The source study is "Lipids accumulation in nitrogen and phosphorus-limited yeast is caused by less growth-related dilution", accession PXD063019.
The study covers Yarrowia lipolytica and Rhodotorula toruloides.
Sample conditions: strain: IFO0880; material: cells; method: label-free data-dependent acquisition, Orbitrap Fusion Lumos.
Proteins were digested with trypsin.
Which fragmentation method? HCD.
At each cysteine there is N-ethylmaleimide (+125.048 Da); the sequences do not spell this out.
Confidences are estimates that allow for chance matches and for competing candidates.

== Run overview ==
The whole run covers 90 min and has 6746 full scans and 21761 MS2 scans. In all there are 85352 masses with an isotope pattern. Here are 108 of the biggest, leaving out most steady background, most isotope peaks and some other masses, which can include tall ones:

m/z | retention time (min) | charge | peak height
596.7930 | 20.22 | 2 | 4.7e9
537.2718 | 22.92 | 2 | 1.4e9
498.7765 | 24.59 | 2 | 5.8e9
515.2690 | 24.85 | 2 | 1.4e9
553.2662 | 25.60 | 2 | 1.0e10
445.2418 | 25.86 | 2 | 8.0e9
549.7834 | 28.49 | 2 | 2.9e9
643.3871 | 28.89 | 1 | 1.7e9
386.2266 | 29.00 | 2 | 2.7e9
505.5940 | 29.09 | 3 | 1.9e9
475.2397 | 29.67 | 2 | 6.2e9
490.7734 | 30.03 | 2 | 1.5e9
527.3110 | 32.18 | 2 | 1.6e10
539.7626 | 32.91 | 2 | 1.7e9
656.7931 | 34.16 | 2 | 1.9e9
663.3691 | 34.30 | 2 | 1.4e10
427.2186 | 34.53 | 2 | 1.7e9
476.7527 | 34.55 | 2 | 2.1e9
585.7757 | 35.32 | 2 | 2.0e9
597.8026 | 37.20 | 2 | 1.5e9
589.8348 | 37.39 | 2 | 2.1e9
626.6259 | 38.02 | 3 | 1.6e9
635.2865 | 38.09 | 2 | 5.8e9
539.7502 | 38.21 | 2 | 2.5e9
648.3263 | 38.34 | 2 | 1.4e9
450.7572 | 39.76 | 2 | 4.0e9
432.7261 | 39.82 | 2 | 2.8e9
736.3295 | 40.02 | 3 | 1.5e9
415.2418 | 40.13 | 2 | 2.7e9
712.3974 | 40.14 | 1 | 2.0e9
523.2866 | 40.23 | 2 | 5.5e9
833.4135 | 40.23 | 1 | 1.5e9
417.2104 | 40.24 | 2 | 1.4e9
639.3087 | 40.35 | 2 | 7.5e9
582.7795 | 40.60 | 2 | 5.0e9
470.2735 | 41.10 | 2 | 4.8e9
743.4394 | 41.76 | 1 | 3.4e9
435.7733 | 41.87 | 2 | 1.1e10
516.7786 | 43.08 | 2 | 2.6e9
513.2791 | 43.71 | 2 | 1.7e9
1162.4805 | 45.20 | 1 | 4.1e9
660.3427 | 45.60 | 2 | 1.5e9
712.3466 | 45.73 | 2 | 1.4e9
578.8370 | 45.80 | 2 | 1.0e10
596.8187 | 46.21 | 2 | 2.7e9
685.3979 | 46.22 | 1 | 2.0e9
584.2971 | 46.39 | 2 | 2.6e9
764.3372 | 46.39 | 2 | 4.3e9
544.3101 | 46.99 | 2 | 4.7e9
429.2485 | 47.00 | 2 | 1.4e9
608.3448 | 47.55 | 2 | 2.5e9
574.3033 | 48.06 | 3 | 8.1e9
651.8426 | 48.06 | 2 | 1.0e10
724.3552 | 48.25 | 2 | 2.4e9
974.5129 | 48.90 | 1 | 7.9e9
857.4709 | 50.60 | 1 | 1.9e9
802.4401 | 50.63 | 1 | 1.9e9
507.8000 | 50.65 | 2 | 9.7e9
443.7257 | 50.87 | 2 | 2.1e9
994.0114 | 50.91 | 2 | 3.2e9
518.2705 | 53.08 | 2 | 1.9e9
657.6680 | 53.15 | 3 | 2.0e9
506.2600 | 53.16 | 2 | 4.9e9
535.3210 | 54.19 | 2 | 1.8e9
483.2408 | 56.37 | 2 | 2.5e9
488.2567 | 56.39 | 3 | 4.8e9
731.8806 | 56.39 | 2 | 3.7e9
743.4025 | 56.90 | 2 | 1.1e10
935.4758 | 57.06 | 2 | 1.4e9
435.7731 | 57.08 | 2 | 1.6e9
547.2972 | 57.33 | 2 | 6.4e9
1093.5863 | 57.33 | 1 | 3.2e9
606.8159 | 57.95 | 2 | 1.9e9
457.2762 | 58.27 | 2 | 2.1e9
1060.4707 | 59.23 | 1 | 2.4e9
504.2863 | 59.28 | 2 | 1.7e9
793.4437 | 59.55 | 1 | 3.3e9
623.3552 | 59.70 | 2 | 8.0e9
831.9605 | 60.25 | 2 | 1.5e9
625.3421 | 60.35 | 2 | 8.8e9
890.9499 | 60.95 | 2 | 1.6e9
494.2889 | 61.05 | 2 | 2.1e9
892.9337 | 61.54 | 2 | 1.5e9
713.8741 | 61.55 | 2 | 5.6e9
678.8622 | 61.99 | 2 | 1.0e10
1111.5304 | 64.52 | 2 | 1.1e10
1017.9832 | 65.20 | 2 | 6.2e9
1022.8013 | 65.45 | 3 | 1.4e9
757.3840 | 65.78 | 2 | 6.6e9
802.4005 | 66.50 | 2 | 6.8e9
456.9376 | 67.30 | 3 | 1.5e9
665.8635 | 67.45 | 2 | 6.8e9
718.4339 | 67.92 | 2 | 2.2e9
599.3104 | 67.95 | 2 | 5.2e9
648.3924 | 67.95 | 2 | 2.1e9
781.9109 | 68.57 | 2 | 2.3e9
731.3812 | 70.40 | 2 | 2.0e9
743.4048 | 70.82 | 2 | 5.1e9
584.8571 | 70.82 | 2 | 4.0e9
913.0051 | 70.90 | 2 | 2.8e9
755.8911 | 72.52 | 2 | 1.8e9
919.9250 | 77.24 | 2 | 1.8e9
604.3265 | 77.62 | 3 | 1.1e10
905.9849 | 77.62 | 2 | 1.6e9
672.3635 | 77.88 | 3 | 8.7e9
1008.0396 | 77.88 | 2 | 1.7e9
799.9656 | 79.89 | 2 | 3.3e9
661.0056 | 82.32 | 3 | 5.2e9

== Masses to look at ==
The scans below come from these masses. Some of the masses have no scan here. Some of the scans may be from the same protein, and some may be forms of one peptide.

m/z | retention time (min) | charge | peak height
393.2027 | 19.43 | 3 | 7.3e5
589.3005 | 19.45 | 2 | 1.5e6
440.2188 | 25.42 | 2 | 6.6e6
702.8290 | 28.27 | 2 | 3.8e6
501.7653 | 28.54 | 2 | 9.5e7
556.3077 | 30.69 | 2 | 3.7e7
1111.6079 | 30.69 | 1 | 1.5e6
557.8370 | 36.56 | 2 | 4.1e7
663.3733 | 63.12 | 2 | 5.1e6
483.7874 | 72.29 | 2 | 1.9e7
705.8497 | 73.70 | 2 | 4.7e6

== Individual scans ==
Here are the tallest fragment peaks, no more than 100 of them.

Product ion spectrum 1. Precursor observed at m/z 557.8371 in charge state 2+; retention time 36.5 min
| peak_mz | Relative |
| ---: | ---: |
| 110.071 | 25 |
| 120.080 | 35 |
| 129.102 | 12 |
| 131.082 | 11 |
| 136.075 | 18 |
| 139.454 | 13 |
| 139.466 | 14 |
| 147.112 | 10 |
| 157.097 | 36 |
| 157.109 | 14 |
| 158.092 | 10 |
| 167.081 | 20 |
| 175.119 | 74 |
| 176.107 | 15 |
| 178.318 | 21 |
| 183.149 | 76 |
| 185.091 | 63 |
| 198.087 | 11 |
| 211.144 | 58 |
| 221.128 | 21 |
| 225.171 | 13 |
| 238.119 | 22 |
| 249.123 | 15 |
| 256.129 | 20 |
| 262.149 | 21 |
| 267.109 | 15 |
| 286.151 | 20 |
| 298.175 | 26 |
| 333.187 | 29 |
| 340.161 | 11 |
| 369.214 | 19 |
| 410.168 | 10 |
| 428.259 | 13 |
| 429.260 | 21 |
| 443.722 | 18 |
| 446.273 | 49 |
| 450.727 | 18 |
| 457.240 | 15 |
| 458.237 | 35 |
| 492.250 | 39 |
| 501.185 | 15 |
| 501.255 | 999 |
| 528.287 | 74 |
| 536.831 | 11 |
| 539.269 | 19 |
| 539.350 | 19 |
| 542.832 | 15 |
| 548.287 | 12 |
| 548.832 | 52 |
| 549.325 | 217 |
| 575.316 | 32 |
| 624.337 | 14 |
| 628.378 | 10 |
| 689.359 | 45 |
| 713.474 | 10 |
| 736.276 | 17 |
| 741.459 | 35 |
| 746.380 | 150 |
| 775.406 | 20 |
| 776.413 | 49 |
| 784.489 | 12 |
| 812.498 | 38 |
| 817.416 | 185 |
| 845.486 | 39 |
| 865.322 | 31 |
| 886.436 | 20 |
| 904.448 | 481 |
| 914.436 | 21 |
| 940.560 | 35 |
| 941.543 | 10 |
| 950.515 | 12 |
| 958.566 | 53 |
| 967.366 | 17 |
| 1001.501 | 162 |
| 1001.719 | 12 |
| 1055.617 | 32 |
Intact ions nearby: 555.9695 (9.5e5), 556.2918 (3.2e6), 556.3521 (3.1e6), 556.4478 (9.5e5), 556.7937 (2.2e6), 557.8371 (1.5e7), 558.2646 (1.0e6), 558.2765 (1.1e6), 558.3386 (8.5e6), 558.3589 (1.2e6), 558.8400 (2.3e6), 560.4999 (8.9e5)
Fragment matches: 549.325 precursor-NH3++ | 175.119 y1 | 958.566 y9 | 548.832 precursor-H2O++ | 845.486 y8 | 812.498 b8 | 940.560 b9 | 741.459 b7 | 286.151 y2-NH3 | 157.109 y1-H2O | 428.259 b4 | 158.092 y1-NH3 | 628.378 b6 | 941.543 y9-NH3
Candidate sequences: {"RISAISLAQR": "near certain"}
Protein: RNA helicase (FGENESH: predicted gene_5.250, A0A0K3CAT6)

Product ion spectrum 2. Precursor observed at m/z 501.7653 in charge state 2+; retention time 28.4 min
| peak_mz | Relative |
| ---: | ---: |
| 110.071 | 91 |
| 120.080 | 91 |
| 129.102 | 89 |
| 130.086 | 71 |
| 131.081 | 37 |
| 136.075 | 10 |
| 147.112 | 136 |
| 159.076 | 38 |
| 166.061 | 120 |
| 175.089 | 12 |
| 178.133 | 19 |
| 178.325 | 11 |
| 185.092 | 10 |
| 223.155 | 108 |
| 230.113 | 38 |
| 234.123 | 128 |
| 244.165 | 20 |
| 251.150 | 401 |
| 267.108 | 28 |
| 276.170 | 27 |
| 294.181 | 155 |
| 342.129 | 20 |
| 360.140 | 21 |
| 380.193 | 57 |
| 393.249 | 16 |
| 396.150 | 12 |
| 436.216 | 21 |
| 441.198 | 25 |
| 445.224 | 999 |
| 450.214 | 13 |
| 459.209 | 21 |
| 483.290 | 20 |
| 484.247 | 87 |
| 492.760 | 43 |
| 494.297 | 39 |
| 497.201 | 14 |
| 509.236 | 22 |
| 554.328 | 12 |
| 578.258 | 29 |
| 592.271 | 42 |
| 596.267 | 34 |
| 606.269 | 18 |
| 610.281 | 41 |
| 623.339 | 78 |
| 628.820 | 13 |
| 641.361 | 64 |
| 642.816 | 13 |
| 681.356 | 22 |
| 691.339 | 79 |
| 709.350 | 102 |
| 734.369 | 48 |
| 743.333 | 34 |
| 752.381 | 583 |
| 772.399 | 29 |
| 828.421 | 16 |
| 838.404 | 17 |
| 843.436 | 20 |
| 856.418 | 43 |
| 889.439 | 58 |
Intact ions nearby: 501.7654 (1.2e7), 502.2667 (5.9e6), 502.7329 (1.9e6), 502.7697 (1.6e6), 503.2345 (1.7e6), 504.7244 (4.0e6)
Fragment matches: 445.224 y7++ | 752.381 y6 | 251.150 b2 | 294.181 y2 | 147.112 y1 | 223.155 a2 | 709.350 b6 | 110.071 H immonium | 120.080 F immonium | 129.102 y1-H2O | 691.339 b6-H2O | 623.339 y5 | 130.086 y1-NH3 | 889.439 y7 | 380.193 b3 | 734.369 y6-H2O | 856.418 b7 | 492.760 precursor-H2O++ | 592.271 b5-H2O | 610.281 b5 | 494.297 y4 | 267.108 internal HE | 276.170 y2-H2O | 509.236 b4 | 681.356 a6 | 459.209 internal EETV | 360.140 internal EET | 436.216 y7-H2O++ | 342.129 internal EET-H2O | 838.404 b7-H2O | 393.249 y3 | 828.421 a7 | 497.201 internal HEET | 396.150 internal HEE
Candidate sequences: {"LHEETVFK": "near certain"}
Protein: Condensin complex subunit 1 (FGENESH: predicted gene_18.102, A0A0K3CST1)

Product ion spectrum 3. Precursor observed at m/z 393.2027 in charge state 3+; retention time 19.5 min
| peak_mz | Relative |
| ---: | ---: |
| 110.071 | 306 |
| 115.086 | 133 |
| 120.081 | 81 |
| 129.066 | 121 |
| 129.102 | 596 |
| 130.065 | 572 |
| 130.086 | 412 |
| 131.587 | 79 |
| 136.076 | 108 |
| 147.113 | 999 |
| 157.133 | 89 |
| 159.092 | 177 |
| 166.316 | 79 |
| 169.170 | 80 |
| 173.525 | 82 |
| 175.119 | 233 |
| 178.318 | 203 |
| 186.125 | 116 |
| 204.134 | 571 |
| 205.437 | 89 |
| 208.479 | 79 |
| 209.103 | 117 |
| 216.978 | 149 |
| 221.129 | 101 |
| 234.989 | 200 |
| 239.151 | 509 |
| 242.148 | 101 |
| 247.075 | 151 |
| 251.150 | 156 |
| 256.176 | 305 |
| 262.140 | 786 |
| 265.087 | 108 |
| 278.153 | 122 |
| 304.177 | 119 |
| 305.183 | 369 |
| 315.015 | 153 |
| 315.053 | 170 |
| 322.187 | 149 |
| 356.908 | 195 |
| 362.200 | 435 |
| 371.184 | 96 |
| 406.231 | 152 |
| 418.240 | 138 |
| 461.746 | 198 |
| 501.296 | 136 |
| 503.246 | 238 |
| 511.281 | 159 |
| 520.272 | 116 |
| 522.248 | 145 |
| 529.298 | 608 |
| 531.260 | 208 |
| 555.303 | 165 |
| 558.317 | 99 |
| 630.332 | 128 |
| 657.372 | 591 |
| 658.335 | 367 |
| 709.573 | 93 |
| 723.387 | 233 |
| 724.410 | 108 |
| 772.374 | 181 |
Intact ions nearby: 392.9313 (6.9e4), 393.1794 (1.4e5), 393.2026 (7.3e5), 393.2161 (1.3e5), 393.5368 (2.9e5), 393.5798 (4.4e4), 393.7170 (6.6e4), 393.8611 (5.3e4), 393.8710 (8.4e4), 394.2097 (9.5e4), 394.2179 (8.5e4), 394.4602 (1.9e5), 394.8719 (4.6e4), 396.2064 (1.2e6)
Fragment matches: 147.113 y1 | 129.102 y1-H2O | 204.134 y2 | 239.151 b2-NH3 | 130.086 y1-NH3 | 305.183 y3 | 658.335 b5 | 256.176 b2 | 503.246 y5-NH3 | 531.260 y9-NH3++ | 772.374 b6 | 159.092 W immonium | 511.281 b4-H2O | 406.231 y4 | 630.332 a5 | 520.272 y5 | 186.125 y2-H2O | 120.081 b2-NH3++
Candidate sequences: {"VRWSENTTGK": "near certain"}
Protein: RNA helicase (FGENESH: predicted gene_5.250, A0A0K3CAT6)

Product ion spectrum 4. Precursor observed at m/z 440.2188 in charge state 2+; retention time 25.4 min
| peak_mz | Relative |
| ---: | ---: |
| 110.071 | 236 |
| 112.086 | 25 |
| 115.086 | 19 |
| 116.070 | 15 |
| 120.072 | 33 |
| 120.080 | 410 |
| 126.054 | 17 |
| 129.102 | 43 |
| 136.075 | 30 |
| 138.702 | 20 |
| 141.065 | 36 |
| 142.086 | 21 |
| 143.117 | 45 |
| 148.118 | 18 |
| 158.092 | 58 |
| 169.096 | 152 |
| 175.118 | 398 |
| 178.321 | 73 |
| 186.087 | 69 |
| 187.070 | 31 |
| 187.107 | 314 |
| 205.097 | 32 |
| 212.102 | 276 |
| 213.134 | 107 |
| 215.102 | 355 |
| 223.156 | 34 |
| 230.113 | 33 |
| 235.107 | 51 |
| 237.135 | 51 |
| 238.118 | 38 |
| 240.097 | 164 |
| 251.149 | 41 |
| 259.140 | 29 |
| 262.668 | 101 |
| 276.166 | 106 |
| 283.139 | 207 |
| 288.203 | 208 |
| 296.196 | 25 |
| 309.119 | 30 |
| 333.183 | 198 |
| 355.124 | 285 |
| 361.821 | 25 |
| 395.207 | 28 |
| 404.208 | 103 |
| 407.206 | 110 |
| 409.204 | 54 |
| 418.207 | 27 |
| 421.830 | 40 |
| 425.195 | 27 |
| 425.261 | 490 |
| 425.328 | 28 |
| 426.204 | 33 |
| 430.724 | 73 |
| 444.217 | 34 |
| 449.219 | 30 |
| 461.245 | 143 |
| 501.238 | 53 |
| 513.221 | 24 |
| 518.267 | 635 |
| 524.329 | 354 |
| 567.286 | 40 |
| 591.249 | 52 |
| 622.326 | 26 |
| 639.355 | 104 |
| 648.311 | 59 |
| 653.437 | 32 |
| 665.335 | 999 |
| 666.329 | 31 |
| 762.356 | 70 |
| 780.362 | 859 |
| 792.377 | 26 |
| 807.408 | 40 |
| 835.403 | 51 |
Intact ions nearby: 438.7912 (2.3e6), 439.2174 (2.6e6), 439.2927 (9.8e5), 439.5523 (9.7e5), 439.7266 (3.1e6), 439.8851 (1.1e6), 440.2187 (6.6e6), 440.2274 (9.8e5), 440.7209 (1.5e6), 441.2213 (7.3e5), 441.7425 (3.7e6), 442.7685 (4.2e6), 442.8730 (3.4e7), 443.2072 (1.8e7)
Fragment matches: 665.335 y6 | 780.362 y7 | 518.267 y5 | 120.080 F immonium | 175.118 y1 | 215.102 b2 | 187.107 a2 | 461.245 y4 | 276.166 y2 | 762.356 y7-H2O | 186.087 internal GQ | 648.311 y6-NH3 | 158.092 y1-NH3 | 501.238 y5-NH3 | 444.217 y4-NH3 | 205.097 internal FG | 259.140 y2-NH3 | 112.086 R-NH3 immonium
Candidate sequences: {"VDFGQGTR": "near certain"}
Protein: RNA helicase (FGENESH: predicted gene_5.250, A0A0K3CAT6)

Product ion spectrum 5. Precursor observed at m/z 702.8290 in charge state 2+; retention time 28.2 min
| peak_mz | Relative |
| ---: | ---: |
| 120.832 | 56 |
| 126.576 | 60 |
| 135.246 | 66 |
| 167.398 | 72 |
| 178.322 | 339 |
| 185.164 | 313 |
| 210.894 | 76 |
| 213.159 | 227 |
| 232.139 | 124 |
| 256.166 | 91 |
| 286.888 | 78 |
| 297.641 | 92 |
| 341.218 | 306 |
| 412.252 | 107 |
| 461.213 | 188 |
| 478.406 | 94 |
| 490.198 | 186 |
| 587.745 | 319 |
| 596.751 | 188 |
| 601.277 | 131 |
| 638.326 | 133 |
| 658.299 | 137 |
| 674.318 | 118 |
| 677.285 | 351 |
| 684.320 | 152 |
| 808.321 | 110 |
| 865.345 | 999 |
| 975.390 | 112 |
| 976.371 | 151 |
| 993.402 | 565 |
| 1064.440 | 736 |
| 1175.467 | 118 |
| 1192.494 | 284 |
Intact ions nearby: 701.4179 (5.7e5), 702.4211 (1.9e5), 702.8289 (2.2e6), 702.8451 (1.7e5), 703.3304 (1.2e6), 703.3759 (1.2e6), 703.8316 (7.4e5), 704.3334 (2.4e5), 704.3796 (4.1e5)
Fragment matches: 865.345 y8 | 1064.440 y10 | 993.402 y9 | 677.285 y6 | 587.745 y11-H2O++ | 185.164 a2 | 341.218 b3 | 1192.494 y11 | 213.159 b2 | 596.751 y11++ | 461.213 y4 | 976.371 y9-NH3 | 232.139 y2 | 1175.467 y11-NH3 | 975.390 y9-H2O | 808.321 y7 | 412.252 b4
Candidate sequences: {"VLQAQGMTDNDGR": "near certain"}
Protein: hydroxyisourate hydrolase (FGENESH: predicted gene_1.646, A0A0K3C8I9)

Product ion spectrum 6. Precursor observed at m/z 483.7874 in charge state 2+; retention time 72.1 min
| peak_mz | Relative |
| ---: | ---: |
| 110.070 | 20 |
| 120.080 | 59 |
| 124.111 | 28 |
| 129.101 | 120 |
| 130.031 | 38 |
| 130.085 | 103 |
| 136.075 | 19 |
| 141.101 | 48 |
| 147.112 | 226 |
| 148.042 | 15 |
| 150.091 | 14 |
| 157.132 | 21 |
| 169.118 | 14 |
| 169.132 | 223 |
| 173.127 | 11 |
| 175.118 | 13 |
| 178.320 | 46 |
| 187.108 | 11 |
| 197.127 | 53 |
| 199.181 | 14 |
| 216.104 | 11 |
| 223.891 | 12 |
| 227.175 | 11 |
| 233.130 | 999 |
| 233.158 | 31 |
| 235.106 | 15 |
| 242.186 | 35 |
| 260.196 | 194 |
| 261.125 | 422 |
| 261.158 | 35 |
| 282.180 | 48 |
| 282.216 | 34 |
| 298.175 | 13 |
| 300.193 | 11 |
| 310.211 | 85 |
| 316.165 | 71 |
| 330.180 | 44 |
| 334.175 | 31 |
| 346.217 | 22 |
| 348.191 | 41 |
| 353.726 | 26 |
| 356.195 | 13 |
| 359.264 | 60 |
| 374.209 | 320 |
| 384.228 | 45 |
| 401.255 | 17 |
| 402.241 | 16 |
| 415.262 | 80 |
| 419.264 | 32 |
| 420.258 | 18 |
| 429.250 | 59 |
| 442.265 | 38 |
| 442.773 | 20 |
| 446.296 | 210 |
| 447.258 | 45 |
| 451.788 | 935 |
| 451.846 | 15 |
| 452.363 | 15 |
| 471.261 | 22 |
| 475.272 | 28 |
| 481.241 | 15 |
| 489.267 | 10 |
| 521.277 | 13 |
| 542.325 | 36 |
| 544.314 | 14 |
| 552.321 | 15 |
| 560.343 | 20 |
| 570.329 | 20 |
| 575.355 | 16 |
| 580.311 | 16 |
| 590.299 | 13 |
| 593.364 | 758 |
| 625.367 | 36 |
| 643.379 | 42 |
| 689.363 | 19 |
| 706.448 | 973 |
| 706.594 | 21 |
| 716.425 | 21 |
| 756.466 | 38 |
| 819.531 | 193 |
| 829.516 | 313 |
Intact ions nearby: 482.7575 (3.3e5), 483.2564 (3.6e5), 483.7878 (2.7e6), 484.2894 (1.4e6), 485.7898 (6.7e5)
Fragment matches: 233.130 a2 | 706.448 y6 | 451.788 precursor-CH4SO++ | 593.364 y5 | 261.125 b2 | 374.209 b3 | 147.112 y1 | 446.296 y4 | 260.196 y2 | 819.531 y7 | 129.101 y1-H2O | 130.085 y1-NH3 | 310.211 b3-CH4SO | 316.165 internal FSV-H2O | 359.264 y3 | 120.080 F immonium | 197.127 b2-CH4SO | 282.180 internal SVL-H2O | 447.258 internal IFSV | 330.180 internal IFS-H2O | 643.379 b6-CH4SO | 348.191 internal IFS | 756.466 b7-CH4SO | 261.158 internal IF | 242.186 y2-H2O | 334.175 internal FSV | 475.272 precursor-NH3++ | 353.726 y6++ | 346.217 a3 | 689.363 b6-H2O | 575.355 y5-H2O | 235.106 internal FS | 544.314 b5-CH4SO | 199.181 internal LI-CO | 521.277 b4 | 590.299 b5-H2O | 356.195 b3-H2O | 187.108 internal SV | 300.193 internal SVL | 227.175 internal LI
Candidate sequences: {"M[Oxidation]LIFSVLK": "near certain"}
Protein: LSM complex subunit LSm2 (FGENESH: predicted gene_6.207, A0A0K3CCF5)

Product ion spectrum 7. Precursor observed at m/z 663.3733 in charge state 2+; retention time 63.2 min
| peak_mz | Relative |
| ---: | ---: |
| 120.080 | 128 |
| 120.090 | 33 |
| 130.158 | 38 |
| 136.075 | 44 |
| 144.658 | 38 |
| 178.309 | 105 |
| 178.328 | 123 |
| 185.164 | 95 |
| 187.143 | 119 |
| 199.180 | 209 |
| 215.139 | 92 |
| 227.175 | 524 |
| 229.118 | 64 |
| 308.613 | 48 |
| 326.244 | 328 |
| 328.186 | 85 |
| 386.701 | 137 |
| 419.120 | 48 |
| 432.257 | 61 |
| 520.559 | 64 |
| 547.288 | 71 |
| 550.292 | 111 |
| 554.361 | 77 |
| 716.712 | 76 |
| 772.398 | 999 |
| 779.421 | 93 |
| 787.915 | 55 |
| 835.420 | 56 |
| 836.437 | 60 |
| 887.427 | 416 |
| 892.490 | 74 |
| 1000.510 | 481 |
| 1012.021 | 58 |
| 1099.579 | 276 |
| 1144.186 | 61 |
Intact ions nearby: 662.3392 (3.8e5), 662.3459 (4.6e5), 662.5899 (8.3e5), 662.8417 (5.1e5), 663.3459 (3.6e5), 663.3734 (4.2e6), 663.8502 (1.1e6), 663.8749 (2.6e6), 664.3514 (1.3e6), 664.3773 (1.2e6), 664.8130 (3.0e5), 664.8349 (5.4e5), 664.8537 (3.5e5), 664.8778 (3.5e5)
Fragment matches: 772.398 y7 | 227.175 b2 | 1000.510 y9 | 887.427 y8 | 326.244 b3 | 1099.579 y10 | 199.180 a2 | 386.701 y7++ | 550.292 y10++ | 328.186 internal VID | 554.361 b5 | 547.288 y5 | 229.118 internal ID | 432.257 y4
Candidate sequences: {"LLVIDPQN[Deamidated]GSLR": "near certain"}
Protein: RNA helicase (FGENESH: predicted gene_5.250, A0A0K3CAT6)

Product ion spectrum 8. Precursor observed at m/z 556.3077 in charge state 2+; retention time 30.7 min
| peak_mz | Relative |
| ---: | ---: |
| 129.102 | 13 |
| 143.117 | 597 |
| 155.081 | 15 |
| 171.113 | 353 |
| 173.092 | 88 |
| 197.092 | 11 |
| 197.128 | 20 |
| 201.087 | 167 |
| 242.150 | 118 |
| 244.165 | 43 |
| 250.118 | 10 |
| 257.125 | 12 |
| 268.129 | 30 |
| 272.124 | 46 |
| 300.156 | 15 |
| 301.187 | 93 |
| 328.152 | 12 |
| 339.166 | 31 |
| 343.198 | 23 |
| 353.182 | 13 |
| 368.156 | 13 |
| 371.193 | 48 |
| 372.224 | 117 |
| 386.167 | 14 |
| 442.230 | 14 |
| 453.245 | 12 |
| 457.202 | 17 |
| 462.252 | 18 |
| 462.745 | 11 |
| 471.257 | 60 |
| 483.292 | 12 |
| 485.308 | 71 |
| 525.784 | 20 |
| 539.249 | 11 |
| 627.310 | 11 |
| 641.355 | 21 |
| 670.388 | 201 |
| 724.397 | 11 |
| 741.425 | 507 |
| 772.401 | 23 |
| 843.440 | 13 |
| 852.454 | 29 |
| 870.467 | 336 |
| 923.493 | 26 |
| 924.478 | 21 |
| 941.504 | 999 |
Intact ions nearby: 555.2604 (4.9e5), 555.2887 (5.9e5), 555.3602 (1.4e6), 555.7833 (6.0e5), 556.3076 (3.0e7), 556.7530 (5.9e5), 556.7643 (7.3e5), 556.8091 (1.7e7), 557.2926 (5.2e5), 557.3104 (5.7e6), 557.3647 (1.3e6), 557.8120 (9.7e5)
Fragment matches: 941.504 y10 | 143.117 a2 | 741.425 y8 | 171.113 b2 | 870.467 y9 | 670.388 y7 | 201.087 internal AE | 242.150 b3 | 372.224 y4 | 301.187 y3 | 173.092 internal AE-CO | 485.308 y5 | 471.257 y10++ | 371.193 b4 | 272.124 internal AEA | 244.165 y2 | 852.454 y9-H2O | 923.493 y10-H2O | 343.198 a4 | 924.478 y10-NH3 | 462.252 y10-H2O++ | 155.081 internal GP | 300.156 internal VAE | 386.167 internal AEAN | 442.230 b5 | 353.182 b4-H2O | 129.102 y1-H2O | 257.125 internal ANA | 539.249 b6-NH3 | 627.310 b7 | 724.397 y8-NH3 | 462.745 y10-NH3++
Candidate sequences: {"AVAEANAIAGPK": "near certain"}
Protein: RNA helicase (FGENESH: predicted gene_5.250, A0A0K3CAT6)

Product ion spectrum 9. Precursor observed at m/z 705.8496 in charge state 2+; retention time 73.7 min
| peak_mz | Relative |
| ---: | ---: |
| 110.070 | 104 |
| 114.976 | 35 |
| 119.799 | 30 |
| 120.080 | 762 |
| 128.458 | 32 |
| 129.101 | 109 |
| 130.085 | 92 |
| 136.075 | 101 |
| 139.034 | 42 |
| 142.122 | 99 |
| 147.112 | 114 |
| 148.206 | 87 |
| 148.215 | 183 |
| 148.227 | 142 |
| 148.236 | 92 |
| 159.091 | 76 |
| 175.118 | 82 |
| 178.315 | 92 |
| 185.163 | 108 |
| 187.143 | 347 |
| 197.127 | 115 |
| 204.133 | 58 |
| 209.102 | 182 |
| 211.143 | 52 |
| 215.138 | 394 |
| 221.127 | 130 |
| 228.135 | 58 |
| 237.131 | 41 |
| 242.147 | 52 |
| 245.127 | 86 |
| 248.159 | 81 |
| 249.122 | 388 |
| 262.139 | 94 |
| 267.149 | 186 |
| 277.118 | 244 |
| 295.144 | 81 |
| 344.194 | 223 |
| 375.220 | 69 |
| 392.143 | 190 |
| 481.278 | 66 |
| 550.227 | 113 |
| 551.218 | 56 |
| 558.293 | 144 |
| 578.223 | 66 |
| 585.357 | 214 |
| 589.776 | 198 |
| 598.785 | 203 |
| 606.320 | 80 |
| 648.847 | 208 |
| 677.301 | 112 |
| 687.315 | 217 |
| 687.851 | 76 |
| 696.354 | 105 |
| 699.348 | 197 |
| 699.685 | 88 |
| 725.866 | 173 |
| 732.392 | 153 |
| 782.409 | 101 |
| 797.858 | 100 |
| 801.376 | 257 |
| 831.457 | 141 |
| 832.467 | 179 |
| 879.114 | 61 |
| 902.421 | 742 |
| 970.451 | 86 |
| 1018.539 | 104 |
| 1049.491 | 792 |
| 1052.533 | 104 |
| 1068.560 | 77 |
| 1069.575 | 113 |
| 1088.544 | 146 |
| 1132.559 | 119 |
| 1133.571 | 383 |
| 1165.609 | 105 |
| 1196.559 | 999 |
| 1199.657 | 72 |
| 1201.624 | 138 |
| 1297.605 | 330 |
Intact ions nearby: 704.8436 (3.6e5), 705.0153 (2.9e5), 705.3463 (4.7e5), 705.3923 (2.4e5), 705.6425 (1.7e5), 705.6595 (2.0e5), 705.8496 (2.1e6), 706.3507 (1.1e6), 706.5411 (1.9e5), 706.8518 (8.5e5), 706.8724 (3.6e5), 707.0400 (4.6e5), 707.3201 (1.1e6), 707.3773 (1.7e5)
Fragment matches: 1196.559 y9 | 1049.491 y8 | 120.080 F immonium | 902.421 y7 | 215.138 b2 | 249.122 internal TF | 187.143 a2 | 1297.605 y10 | 801.376 y6 | 344.194 b3-H2O | 598.785 y9++ | 589.776 y9-H2O++ | 267.149 internal FF-CO | 558.293 y4 | 221.127 internal TF-CO | 197.127 b2-H2O | 147.112 y1 | 129.101 y1-H2O | 136.075 Y immonium | 130.085 y1-NH3 | 248.159 y2 | 295.144 internal FF
Candidate sequences: {"ITFFTNEYFTK": "near certain"}
Protein: hydroxyisourate hydrolase (FGENESH: predicted gene_1.646, A0A0K3C8I9)

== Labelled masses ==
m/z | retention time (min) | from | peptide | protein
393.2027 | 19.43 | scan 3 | VRWSENTTGK | RNA helicase (A0A0K3CAT6)
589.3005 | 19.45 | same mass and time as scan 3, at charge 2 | VRWSENTTGK | RNA helicase (A0A0K3CAT6)
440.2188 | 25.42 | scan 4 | VDFGQGTR | RNA helicase (A0A0K3CAT6)
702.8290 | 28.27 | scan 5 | VLQAQGMTDNDGR | hydroxyisourate hydrolase (A0A0K3C8I9)
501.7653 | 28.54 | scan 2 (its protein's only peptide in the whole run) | LHEETVFK | Condensin complex subunit 1 (A0A0K3CST1) (rests on one peptide)
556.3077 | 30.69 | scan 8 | AVAEANAIAGPK | RNA helicase (A0A0K3CAT6)
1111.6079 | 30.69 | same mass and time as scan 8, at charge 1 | AVAEANAIAGPK | RNA helicase (A0A0K3CAT6)
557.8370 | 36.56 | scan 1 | RISAISLAQR | RNA helicase (A0A0K3CAT6)
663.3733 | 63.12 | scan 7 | LLVIDPQN[Deamidated]GSLR | RNA helicase (A0A0K3CAT6)
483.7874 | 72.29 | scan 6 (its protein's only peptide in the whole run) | M[Oxidation]LIFSVLK | LSM complex subunit LSm2 (A0A0K3CCF5) (rests on one peptide)
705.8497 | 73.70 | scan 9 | ITFFTNEYFTK | hydroxyisourate hydrolase (A0A0K3C8I9)

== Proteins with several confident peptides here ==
- Scans 1, 3, 4, 7 and 8: 5 peptides of RNA helicase (FGENESH: predicted gene_5.250, A0A0K3CAT6). These scans cover residues 541-550, 648-659, 749-758, 1357-1368 and 1391-1398 of its 1525 residues.
- Scans 5 and 9: 2 peptides of hydroxyisourate hydrolase (FGENESH: predicted gene_1.646, A0A0K3C8I9). These scans cover residues 268-280 and 298-308 of its 348 residues.